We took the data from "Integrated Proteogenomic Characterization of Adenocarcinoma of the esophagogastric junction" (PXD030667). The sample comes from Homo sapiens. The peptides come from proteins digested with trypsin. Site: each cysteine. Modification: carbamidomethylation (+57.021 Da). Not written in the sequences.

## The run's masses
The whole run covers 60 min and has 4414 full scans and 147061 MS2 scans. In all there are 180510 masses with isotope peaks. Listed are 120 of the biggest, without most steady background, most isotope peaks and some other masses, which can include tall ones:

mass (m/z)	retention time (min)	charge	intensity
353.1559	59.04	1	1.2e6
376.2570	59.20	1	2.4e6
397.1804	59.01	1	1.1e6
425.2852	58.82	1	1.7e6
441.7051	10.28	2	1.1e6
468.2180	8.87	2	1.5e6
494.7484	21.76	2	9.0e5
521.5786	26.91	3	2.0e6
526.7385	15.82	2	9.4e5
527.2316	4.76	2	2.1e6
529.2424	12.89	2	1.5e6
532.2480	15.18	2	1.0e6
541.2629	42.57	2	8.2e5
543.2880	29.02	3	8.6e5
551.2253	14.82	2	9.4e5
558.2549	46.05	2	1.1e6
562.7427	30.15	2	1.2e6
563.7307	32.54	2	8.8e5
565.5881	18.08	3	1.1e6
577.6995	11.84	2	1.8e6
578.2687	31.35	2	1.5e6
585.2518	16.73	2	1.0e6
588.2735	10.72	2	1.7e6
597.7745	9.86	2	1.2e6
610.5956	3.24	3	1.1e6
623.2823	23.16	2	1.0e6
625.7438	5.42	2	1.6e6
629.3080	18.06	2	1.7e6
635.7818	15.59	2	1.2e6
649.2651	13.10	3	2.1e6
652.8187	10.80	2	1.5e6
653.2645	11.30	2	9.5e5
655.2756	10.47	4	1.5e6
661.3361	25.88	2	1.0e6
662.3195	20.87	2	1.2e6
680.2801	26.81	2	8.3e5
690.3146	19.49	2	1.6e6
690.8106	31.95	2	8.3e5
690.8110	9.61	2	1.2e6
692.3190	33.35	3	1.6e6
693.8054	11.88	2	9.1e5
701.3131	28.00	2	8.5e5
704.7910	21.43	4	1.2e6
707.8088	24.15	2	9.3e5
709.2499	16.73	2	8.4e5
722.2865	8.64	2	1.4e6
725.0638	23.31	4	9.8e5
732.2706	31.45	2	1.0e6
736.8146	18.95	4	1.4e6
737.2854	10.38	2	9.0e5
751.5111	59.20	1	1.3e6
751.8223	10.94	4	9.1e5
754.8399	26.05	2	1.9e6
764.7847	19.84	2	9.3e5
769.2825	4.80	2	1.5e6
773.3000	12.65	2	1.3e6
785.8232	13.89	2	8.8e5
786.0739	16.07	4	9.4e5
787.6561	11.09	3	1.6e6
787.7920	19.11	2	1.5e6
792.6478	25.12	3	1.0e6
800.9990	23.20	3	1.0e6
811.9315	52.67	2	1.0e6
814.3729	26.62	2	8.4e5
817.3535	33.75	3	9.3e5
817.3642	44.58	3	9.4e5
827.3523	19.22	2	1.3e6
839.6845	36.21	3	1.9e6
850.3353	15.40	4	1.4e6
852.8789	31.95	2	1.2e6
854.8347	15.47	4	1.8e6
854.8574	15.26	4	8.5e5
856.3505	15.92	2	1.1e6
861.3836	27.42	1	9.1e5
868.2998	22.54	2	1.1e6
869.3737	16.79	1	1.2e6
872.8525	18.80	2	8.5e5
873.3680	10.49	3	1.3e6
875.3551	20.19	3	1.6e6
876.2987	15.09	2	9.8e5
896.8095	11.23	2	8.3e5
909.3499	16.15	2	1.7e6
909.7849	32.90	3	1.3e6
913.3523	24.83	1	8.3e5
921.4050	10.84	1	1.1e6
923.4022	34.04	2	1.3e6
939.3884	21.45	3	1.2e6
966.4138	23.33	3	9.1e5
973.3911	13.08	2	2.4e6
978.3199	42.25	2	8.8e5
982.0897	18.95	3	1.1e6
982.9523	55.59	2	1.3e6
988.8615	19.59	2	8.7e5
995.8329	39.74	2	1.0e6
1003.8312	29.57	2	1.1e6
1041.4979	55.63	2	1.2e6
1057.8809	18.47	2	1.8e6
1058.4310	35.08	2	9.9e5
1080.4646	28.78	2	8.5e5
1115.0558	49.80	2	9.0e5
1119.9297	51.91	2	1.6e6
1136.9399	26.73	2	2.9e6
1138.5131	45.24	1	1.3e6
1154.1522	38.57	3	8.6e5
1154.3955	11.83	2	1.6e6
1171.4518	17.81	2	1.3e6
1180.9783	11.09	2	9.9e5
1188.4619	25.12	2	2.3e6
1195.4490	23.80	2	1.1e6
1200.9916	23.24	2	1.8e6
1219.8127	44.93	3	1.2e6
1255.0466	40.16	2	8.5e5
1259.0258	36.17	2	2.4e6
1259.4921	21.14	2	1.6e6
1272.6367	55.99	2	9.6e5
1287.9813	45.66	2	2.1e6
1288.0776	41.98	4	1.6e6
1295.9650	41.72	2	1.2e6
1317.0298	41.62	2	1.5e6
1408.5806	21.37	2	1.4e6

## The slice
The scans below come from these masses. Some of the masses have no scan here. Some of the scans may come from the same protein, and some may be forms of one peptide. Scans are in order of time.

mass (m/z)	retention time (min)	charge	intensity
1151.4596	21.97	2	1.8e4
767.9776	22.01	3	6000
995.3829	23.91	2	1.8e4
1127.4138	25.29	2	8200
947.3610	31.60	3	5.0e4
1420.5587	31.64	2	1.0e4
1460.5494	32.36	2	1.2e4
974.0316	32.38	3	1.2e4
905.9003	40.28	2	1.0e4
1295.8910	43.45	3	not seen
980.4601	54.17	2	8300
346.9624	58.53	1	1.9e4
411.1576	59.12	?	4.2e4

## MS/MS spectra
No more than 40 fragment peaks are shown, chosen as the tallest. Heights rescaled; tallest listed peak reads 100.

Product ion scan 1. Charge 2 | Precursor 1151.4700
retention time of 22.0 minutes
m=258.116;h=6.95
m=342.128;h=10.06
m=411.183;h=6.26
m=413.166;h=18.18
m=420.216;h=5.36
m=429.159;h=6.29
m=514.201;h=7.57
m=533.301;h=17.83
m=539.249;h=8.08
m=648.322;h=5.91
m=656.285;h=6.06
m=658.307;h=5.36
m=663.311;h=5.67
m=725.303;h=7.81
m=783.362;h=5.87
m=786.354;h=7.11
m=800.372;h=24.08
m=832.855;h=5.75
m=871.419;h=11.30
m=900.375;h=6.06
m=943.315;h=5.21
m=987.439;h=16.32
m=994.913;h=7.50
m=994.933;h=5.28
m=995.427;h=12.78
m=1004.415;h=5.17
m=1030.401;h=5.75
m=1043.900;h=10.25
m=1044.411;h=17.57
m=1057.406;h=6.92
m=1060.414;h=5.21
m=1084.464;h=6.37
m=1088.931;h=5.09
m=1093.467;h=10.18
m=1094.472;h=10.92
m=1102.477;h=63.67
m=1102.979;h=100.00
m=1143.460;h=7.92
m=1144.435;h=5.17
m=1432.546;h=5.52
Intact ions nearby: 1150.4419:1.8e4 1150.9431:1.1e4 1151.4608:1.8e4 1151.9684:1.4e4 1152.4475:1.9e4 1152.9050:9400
Matched peaks: 342.128 = PDE internal, 411.183 = b4-NH3, 413.166 = PDEA internal, 420.216 = y4, 429.159 = SPDE internal, 533.301 = y5, 539.249 = b5-H2O, 648.322 = y6, 800.372 = b8, 871.419 = b9, 994.913 = y19-H3PO4++, 1043.900 = y19++, 1102.477 = parent-H3PO4++, 1102.979 = parent-H3PO4++ isotope
Putative peptide: KSPDEATAADQES[Phospho]EDDLSASR, probable, 90%
From: FERM, ARHGEF and pleckstrin domain-containing protein 1 (FARP1, Q9Y4F1)

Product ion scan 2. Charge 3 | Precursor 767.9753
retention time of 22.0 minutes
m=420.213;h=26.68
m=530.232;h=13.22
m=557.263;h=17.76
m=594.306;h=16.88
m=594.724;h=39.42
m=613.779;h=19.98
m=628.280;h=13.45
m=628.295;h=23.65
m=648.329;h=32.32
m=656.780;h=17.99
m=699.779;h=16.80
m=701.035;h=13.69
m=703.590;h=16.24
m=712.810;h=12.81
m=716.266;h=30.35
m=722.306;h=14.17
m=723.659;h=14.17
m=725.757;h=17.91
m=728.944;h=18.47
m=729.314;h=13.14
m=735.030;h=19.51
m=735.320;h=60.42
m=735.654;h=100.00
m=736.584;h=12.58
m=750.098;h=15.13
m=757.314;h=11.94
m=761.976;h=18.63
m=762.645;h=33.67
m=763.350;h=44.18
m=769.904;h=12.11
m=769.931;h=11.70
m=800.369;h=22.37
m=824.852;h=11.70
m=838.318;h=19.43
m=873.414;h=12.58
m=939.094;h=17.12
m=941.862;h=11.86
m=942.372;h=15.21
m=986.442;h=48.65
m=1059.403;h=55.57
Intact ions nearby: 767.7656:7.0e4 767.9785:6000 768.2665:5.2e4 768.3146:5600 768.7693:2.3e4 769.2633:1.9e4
Same neutral mass as scan 1, in a different charge state and at about the same time. Recurring here: that scan's b8, y4 and y6.
Matched peaks: 420.213 = y4, 557.263 = b5, 594.724 = y10++, 628.295 = b6, 648.329 = y6, 656.780 = b13-H3PO4++, 716.266 = y12++, 735.320 = parent-H3PO4+++, 735.654 = parent-H3PO4+++ isotope, 761.976 = parent-H2O+++, 763.350 = y7, 800.369 = b8, 941.862 = b17++, 986.442 = b10, 1059.403 = y9
Putative peptide: KSPDEATAADQES[Phospho]EDDLSASR, secure, 99%
From: FERM, ARHGEF and pleckstrin domain-containing protein 1 (FARP1, Q9Y4F1)

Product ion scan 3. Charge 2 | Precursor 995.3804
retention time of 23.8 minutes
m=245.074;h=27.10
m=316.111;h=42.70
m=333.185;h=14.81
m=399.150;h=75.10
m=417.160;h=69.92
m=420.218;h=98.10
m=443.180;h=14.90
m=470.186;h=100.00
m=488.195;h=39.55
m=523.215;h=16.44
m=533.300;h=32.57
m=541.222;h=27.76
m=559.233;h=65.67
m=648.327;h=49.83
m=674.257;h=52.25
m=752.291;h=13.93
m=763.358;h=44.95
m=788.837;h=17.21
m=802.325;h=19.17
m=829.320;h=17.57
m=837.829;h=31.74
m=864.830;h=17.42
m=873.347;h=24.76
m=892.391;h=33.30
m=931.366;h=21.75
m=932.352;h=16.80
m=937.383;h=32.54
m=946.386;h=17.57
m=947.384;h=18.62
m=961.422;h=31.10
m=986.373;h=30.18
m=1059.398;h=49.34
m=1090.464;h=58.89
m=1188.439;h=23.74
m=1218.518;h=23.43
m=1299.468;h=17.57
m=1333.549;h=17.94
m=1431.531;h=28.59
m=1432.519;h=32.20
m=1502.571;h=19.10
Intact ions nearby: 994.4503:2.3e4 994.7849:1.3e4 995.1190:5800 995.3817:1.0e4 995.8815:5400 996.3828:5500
Relative to scan 2, the neutral mass is about 312.16 Da lighter. The peaks in common include that scan's y4, y6, y7 and y9.
Matched peaks: 245.074 = b2, 316.111 = b3, 333.185 = y3, 399.150 = b4-H2O, 417.160 = b4, 420.218 = y4, 470.186 = b5-H2O, 488.195 = b5, 533.300 = y5, 541.222 = b6-H2O, 559.233 = b6, 648.327 = y6, 674.257 = b7, 763.358 = y7, 788.837 = y15-H3PO4++, 802.325 = b8, 829.320 = y15-NH3++, 837.829 = y15++, 864.830 = y16-NH3++, 873.347 = y16++, 892.391 = y8, 931.366 = b9, 946.386 = parent-H3PO4++, 961.422 = y9-H3PO4, 986.373 = parent-H2O++, 1059.398 = y9, 1090.464 = y10-H3PO4, 1188.439 = y10, 1218.518 = y11-H3PO4, 1299.468 = y11-NH3, 1333.549 = y12-H3PO4, 1431.531 = y12, 1502.571 = y13
Putative peptide: DEATAADQES[Phospho]EDDLSASR, secure, 99%
From: FERM, ARHGEF and pleckstrin domain-containing protein 1 (FARP1, Q9Y4F1)

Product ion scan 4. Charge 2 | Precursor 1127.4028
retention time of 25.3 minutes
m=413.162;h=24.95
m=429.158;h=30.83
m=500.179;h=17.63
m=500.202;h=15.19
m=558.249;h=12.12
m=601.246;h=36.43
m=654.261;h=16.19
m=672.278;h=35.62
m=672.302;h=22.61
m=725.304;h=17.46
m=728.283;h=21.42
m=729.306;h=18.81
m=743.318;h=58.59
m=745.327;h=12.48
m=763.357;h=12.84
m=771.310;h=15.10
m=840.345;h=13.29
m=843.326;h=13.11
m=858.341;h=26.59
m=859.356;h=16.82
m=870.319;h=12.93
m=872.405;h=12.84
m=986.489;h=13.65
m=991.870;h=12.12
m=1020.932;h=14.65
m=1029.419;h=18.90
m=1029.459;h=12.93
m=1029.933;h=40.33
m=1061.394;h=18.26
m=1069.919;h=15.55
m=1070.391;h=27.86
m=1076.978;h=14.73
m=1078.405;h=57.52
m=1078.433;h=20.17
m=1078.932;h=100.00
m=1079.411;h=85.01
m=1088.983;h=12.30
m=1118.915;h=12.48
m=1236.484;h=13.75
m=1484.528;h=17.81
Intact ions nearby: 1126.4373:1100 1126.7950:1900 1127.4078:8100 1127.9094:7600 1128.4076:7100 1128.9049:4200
Matched peaks: 413.162 = y3, 429.158 = b4, 500.179 = y4, 500.202 = b5, 601.246 = b6, 654.261 = b7-H2O, 672.278 = b7, 725.304 = b8-H2O, 728.283 = y6, 743.318 = b8, 840.345 = b9-H2O, 843.326 = y7, 858.341 = b9, 1078.405 = parent-H3PO4++, 1118.915 = parent-NH3++, 1484.528 = y13-H3PO4
Putative peptide: SPDEATAADQES[Phospho]EDDLSAS[Phospho]R, uncertain, 50% / SPDEATAADQES[Phospho]EDDLS[Phospho]ASR, uncertain, 45%
Positional isomers that this scan does not fully resolve.
From: FERM, ARHGEF and pleckstrin domain-containing protein 1 (FARP1, Q9Y4F1)

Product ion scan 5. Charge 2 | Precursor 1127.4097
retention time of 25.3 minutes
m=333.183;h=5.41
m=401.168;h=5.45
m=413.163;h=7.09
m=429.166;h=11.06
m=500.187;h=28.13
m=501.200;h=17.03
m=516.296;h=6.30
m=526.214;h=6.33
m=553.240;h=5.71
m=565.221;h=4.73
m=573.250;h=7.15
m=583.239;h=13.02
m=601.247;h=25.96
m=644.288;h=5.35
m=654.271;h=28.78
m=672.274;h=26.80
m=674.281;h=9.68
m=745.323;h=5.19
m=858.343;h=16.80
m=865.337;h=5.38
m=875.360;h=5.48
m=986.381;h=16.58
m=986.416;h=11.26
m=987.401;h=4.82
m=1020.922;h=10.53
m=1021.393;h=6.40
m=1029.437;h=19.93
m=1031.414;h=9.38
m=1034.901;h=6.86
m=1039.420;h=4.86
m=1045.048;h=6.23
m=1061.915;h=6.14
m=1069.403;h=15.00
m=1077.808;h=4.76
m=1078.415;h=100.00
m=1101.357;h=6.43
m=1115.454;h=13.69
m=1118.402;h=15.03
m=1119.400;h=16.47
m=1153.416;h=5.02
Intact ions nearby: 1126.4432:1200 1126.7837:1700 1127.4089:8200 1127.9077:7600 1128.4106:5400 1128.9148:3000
Matched peaks: 333.183 = y3, 401.168 = a4, 429.166 = b4, 500.187 = y4, 573.250 = a6, 583.239 = b6-H2O, 601.247 = b6, 644.288 = a7, 654.271 = b7-H2O, 672.274 = b7, 858.343 = b9, 986.381 = y18-H3PO4++, 986.416 = b10, 1034.901 = y19-H3PO4++, 1078.415 = parent-H3PO4++, 1115.454 = b11, 1118.402 = parent-H2O++
Putative peptide: SPDEATAADQES[Phospho]EDDLS[Phospho]ASR, uncertain, 55% / SPDEATAADQES[Phospho]EDDLSAS[Phospho]R, uncertain, 40% / SPDEATAADQESEDDLS[Phospho]AS[Phospho]R, outside chance, 5%
Positional isomers that this scan does not fully resolve.
From: FERM, ARHGEF and pleckstrin domain-containing protein 1 (FARP1, Q9Y4F1)

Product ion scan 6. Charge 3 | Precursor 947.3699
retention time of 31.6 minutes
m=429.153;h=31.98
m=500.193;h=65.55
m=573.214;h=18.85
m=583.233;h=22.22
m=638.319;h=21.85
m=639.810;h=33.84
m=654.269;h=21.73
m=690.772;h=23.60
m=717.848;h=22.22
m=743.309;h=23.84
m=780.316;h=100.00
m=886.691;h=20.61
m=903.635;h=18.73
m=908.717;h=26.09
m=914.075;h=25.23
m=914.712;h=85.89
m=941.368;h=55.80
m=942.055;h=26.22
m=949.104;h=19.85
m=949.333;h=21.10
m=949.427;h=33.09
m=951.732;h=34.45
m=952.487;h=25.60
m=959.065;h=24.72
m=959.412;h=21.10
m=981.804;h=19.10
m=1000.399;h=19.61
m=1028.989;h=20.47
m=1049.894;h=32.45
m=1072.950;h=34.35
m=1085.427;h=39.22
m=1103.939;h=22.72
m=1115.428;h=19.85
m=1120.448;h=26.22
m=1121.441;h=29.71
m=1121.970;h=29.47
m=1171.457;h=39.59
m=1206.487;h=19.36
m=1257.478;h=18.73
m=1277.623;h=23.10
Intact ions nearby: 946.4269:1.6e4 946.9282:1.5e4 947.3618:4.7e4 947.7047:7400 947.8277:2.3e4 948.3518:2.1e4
Matched peaks: 429.153 = b4, 500.193 = b5, 583.233 = b6-H2O, 654.269 = b7-H2O, 743.309 = b8, 914.712 = parent-H3PO4+++, 941.368 = parent-H2O+++, 1000.399 = y17-H3PO4++, 1115.428 = b11, 1120.448 = y19++, 1121.970 = y20-H3PO4++, 1206.487 = y21++
Putative peptide: SPDEATAADQESEDDLSAS[Phospho]RTS[Phospho]LER, outside chance, 10% / SPDEATAADQESEDDLS[Phospho]ASRTS[Phospho]LER, outside chance, 10% / SPDEATAADQESEDDLS[Phospho]AS[Phospho]RTSLER, outside chance, 10% / SPDEATAADQES[Phospho]EDDLSASRTS[Phospho]LER, outside chance, 5%
Positional isomers that this scan does not fully resolve.
From: FERM, ARHGEF and pleckstrin domain-containing protein 1 (FARP1, Q9Y4F1), if the peptide is right

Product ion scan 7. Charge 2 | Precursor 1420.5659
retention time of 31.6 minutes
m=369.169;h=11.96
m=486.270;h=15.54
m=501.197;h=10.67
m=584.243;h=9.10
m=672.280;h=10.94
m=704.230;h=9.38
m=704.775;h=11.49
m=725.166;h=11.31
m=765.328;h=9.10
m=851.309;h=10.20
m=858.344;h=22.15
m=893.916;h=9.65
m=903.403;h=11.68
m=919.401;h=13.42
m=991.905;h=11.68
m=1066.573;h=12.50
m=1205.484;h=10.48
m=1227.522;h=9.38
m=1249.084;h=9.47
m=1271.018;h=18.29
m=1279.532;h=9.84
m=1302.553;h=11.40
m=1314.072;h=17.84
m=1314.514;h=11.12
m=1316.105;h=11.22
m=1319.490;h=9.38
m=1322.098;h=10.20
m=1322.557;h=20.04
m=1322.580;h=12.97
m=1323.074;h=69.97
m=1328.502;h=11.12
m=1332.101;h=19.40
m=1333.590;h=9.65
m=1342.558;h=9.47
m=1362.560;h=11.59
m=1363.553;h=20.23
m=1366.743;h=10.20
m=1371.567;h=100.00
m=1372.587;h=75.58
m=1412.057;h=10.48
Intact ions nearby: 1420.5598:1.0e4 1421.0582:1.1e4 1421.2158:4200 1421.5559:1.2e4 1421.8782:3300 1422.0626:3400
Matched peaks: 486.270 = y4-H3PO4, 584.243 = y4, 672.280 = b7, 858.344 = b9, 991.905 = y16++, 1271.018 = y22++, 1279.532 = y23-H3PO4++, 1319.490 = y23-H2O++, 1328.502 = y23++, 1371.567 = parent-H3PO4++, 1412.057 = parent-NH3++
Putative peptide: SPDEATAADQES[Phospho]EDDLSASRTS[Phospho]LER, outside chance, 15% / SPDEATAADQESEDDLSAS[Phospho]RTS[Phospho]LER, outside chance, 15% / SPDEATAADQESEDDLS[Phospho]ASRTS[Phospho]LER, outside chance, 10% / SPDEATAADQESEDDLSASRT[Phospho]S[Phospho]LER, outside chance, 5%
Positional isomers that this scan does not fully resolve.
From: FERM, ARHGEF and pleckstrin domain-containing protein 1 (FARP1, Q9Y4F1), if the peptide is right

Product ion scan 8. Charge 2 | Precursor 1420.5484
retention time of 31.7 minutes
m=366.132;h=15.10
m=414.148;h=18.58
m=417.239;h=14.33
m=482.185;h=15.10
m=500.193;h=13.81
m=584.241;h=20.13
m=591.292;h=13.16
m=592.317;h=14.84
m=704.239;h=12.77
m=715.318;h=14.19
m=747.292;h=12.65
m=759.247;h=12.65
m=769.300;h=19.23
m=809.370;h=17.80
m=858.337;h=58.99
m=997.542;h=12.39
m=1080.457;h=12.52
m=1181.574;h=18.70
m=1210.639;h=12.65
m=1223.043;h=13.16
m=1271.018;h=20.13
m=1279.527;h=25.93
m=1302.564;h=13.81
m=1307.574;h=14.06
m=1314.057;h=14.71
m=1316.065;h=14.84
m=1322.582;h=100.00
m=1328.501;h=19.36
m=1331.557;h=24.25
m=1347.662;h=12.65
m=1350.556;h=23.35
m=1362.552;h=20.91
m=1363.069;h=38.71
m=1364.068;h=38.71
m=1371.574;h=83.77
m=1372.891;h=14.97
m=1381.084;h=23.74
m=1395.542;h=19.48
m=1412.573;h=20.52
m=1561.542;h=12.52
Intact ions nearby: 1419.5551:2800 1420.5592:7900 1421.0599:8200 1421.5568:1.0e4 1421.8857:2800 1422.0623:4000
Matched peaks: 417.239 = y3, 482.185 = b5-H2O, 500.193 = b5, 584.241 = y4, 858.337 = b9, 1279.527 = y10, 1328.501 = y23++, 1561.542 = b15
Putative peptide: SPDEATAADQESEDDLSAS[Phospho]RTS[Phospho]LER, outside chance, 25% / SPDEATAADQESEDDLS[Phospho]ASRTS[Phospho]LER, outside chance, 20% / SPDEATAADQESEDDLS[Phospho]AS[Phospho]RTSLER, outside chance, 10% / SPDEATAADQESEDDLSASRT[Phospho]S[Phospho]LER, outside chance, 10%
Positional isomers that this scan does not fully resolve.
From: FERM, ARHGEF and pleckstrin domain-containing protein 1 (FARP1, Q9Y4F1), if the peptide is right

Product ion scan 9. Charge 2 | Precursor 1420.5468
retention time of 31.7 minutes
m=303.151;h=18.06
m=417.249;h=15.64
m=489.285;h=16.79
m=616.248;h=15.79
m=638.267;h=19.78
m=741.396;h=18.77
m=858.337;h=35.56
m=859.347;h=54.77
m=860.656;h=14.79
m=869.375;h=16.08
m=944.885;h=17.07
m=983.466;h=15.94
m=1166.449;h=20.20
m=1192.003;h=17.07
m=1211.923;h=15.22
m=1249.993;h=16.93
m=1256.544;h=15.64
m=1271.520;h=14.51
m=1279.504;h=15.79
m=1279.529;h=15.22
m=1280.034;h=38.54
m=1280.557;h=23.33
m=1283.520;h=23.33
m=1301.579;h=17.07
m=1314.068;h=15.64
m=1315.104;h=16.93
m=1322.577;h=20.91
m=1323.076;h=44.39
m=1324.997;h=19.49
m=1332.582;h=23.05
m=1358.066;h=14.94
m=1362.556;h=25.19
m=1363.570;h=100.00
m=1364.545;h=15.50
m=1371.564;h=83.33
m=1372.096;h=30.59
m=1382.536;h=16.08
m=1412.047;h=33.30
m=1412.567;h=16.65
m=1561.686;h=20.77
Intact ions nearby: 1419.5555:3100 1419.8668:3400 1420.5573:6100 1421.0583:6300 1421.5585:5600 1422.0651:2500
Matched peaks: 417.249 = y3, 1279.529 = y23-H2O++, 1280.034 = y23-NH3++, 1324.997 = b24-NH3++, 1371.564 = parent-H3PO4++, 1412.047 = parent-NH3++
Putative peptide: S[Phospho]PDEATAADQESEDDLSASRTS[Phospho]LER, outside chance, 10% / SPDEATAADQES[Phospho]EDDLSASRTS[Phospho]LER, outside chance, 10% / S[Phospho]PDEATAADQESEDDLSAS[Phospho]RTSLER, outside chance, 5% / SPDEATAADQES[Phospho]EDDLSAS[Phospho]RTSLER, outside chance, 5%
Positional isomers that this scan does not fully resolve.
From: FERM, ARHGEF and pleckstrin domain-containing protein 1 (FARP1, Q9Y4F1), if the peptide is right

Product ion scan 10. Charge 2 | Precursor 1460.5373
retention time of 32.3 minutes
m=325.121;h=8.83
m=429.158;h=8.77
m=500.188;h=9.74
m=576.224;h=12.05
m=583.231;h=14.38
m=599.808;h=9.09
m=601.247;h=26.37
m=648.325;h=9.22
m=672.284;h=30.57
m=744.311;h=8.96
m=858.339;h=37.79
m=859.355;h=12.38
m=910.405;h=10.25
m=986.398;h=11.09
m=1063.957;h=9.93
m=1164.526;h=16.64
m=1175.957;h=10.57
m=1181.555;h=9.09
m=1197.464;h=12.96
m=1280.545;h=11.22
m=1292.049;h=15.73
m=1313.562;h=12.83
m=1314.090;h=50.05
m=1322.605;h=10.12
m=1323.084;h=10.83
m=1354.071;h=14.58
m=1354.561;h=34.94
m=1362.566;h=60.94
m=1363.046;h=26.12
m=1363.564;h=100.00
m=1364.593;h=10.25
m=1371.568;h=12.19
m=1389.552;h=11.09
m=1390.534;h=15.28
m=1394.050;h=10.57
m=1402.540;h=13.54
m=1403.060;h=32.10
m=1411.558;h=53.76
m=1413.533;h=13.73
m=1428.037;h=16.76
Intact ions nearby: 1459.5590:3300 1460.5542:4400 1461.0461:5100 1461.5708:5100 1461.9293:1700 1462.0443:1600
Matched peaks: 429.158 = b4, 583.231 = b6-H2O, 601.247 = b6, 672.284 = b7, 858.339 = b9, 910.405 = y7-H3PO4, 986.398 = b10, 1181.555 = y10-H3PO4, 1197.464 = y21-H3PO4++, 1411.558 = parent-H3PO4++
Putative peptide: SPDEATAADQES[Phospho]EDDLSAS[Phospho]RTS[Phospho]LER, outside chance, 35% / SPDEATAADQES[Phospho]EDDLSAS[Phospho]RT[Phospho]SLER, outside chance, 15% / SPDEATAADQES[Phospho]EDDLSASRT[Phospho]S[Phospho]LER, outside chance, 15% / SPDEATAADQES[Phospho]EDDLS[Phospho]ASRTS[Phospho]LER, outside chance, 10%
Positional isomers that this scan does not fully resolve.
From: FERM, ARHGEF and pleckstrin domain-containing protein 1 (FARP1, Q9Y4F1), if the peptide is right

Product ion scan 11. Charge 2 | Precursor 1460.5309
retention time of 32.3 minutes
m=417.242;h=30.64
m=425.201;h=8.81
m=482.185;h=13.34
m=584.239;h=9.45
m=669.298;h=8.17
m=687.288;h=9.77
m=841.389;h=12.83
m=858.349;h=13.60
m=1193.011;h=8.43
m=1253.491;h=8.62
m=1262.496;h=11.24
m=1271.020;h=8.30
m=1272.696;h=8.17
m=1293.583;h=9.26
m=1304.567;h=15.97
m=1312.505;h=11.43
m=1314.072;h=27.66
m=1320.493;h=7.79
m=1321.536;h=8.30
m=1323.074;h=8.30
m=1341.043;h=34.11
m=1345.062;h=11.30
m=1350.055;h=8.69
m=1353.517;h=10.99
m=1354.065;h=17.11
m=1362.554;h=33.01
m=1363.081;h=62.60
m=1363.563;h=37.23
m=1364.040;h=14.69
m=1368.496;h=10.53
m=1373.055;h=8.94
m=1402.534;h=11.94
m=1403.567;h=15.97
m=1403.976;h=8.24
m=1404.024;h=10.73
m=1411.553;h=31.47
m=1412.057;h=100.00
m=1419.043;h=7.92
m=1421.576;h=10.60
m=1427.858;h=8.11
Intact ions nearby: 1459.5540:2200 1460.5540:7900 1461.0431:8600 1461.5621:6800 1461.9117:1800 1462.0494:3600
Matched peaks: none made
Putative peptide: not identified

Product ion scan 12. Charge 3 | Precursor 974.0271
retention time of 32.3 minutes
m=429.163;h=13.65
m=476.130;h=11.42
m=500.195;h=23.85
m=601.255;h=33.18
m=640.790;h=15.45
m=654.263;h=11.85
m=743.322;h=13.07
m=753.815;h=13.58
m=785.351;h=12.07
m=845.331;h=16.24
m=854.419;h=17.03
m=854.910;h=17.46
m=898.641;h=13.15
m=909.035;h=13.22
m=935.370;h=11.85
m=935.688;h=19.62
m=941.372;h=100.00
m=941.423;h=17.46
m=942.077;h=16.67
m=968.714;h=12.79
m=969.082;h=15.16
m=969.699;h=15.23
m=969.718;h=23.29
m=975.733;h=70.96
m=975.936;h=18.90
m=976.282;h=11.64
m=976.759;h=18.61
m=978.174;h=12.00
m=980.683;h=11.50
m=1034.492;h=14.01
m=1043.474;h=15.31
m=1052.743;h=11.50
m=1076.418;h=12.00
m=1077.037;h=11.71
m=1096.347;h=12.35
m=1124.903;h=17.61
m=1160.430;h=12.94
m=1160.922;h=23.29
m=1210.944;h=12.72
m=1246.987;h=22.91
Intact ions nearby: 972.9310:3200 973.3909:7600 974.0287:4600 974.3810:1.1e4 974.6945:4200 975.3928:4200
Matched peaks: 429.163 = b4, 500.195 = b5, 601.255 = b6, 654.263 = b7-H2O, 743.322 = b8, 941.372 = parent-H3PO4+++, 1124.903 = y18++, 1160.430 = y19++, 1160.922 = y19++ isotope, 1210.944 = y20++
Putative peptide: SPDEATAADQESEDDLS[Phospho]AS[Phospho]RTS[Phospho]LER, outside chance, 10% / SPDEATAADQES[Phospho]EDDLSAS[Phospho]RTS[Phospho]LER, outside chance, 10% / SPDEATAADQES[Phospho]EDDLS[Phospho]ASRTS[Phospho]LER, outside chance, 5% / SPDEATAADQES[Phospho]EDDLS[Phospho]AS[Phospho]RTSLER, outside chance, 5%
Positional isomers that this scan does not fully resolve.
From: FERM, ARHGEF and pleckstrin domain-containing protein 1 (FARP1, Q9Y4F1), if the peptide is right

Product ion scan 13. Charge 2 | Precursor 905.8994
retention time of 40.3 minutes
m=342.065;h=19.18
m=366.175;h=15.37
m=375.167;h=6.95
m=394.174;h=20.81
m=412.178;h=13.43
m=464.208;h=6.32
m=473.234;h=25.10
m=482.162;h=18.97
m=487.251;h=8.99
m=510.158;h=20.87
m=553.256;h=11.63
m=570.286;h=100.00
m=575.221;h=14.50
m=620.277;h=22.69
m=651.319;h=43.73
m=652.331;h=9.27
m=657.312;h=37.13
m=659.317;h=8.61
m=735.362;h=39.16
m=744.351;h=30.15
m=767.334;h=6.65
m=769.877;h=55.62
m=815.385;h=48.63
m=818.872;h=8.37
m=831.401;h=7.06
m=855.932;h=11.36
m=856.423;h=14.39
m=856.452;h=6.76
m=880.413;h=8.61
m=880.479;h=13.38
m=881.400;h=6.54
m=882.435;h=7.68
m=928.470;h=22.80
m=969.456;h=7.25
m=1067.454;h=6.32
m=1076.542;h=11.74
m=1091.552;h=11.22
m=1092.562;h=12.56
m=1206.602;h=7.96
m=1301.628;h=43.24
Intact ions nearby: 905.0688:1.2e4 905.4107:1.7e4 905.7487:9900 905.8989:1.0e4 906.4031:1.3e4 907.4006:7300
Matched peaks: 342.065 = b3, 412.178 = b5-H3PO4, 473.234 = y4, 482.162 = a5, 487.251 = PEFL internal, 510.158 = b5, 553.256 = y5-NH3, 570.286 = y5, 651.319 = y12++, 657.312 = y6, 735.362 = y14++, 744.351 = y7, 769.877 = y15-H3PO4++, 815.385 = y8, 818.872 = y15++, 928.470 = y9, 969.456 = b10-H3PO4, 1067.454 = b10, 1301.628 = y12
Putative peptide: SSS[Phospho]PAPEFLASSPPDNK, probable, 95%
From: FERM, ARHGEF and pleckstrin domain-containing protein 1 (FARP1, Q9Y4F1)

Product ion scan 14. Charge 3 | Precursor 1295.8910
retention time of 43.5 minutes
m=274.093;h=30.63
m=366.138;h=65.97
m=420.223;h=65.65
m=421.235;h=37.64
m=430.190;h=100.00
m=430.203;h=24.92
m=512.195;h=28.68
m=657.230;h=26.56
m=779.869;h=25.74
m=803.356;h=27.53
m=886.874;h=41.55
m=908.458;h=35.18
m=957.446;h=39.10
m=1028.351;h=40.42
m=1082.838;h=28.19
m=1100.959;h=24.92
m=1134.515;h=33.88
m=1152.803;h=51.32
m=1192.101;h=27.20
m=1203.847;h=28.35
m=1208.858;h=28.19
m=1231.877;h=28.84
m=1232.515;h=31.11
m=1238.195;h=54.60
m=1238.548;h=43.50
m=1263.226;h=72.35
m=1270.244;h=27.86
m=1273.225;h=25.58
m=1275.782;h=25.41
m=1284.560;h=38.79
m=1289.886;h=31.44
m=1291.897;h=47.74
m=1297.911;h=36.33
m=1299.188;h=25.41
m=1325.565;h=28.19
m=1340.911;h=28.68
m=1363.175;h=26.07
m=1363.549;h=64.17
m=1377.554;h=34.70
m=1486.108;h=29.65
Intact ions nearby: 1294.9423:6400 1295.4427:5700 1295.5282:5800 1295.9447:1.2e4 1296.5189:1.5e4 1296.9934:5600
Matched peaks: 420.223 = y4, 430.190 = b5, 803.356 = b8, 1208.858 = y34+++, 1263.226 = parent-H3PO4+++, 1289.886 = parent-H2O+++
Putative peptide: SSSPAPEFLASSPPDNKSPDEATAADQES[Phospho]EDDLSASR, outside chance, 30% / SSSPAPEFLASS[Phospho]PPDNKSPDEATAADQESEDDLSASR, outside chance, 15% / SSSPAPEFLASSPPDNKS[Phospho]PDEATAADQESEDDLSASR, outside chance, 5% / SSSPAPEFLAS[Phospho]SPPDNKSPDEATAADQESEDDLSASR, outside chance, 5%
Positional isomers that this scan does not fully resolve.
From: FERM, ARHGEF and pleckstrin domain-containing protein 1 (FARP1, Q9Y4F1), if the peptide is right

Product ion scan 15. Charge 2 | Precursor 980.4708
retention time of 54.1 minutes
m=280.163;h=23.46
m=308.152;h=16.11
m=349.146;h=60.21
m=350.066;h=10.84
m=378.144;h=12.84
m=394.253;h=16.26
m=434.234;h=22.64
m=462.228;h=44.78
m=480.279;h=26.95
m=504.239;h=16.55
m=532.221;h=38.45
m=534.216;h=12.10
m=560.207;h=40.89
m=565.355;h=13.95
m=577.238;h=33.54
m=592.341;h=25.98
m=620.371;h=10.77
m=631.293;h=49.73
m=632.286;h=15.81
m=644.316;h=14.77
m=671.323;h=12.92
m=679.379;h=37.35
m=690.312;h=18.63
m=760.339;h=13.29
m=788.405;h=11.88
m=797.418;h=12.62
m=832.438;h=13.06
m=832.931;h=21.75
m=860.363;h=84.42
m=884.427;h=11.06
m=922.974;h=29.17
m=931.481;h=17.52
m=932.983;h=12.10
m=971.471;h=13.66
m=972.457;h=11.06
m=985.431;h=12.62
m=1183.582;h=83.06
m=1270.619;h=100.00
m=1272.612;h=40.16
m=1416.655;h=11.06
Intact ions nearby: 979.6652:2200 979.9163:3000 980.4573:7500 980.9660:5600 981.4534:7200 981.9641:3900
Matched peaks: 560.207 = b5-NH3, 577.238 = b5, 592.341 = b6-H3PO4, 631.293 = y5, 679.379 = b7-H3PO4, 690.312 = b6, 788.405 = y14-H2O++, 797.418 = y14++, 860.363 = y7, 931.481 = parent-H3PO4++, 971.471 = parent-H2O++, 1183.582 = y10, 1270.619 = y11
Putative peptide: QAS[Phospho]PLISPLLNDQACPR, probable, 90%
From: FERM, ARHGEF and pleckstrin domain-containing protein 1 (FARP1, Q9Y4F1)

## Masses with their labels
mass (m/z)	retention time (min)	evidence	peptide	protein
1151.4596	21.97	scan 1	KSPDEATAADQES[Phospho]EDDLSASR	FARP1
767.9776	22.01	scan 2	KSPDEATAADQES[Phospho]EDDLSASR	FARP1
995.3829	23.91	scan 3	DEATAADQES[Phospho]EDDLSASR	FARP1
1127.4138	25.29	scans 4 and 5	SPDEATAADQES[Phospho]EDDLS[Phospho]ASR (site uncertain)	FARP1
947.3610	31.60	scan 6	SPDEATAADQESEDDLSAS[Phospho]RTS[Phospho]LER (only a guess)	FARP1, if the peptide is right
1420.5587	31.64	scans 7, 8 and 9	SPDEATAADQESEDDLSAS[Phospho]RTS[Phospho]LER (only a guess)	FARP1, if the peptide is right
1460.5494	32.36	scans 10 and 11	SPDEATAADQES[Phospho]EDDLSAS[Phospho]RTS[Phospho]LER (only a guess)	FARP1, if the peptide is right
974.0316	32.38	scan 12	SPDEATAADQESEDDLS[Phospho]AS[Phospho]RTS[Phospho]LER (only a guess)	FARP1, if the peptide is right
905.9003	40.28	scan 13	SSS[Phospho]PAPEFLASSPPDNK	FARP1
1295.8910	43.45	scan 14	SSSPAPEFLASSPPDNKSPDEATAADQES[Phospho]EDDLSASR (only a guess)	FARP1, if the peptide is right
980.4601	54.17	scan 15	QAS[Phospho]PLISPLLNDQACPR	FARP1
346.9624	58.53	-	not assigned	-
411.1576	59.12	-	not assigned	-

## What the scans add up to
- Scans 1, 2, 3, 4, 5, 13 and 15: 5 peptides of FERM, ARHGEF and pleckstrin domain-containing protein 1 (FARP1, Q9Y4F1). These scans cover residues 508-524 and 861-897 of its 1045 residues. Scans 6, 7, 8, 9, 10, 12 and 14 may belong here too.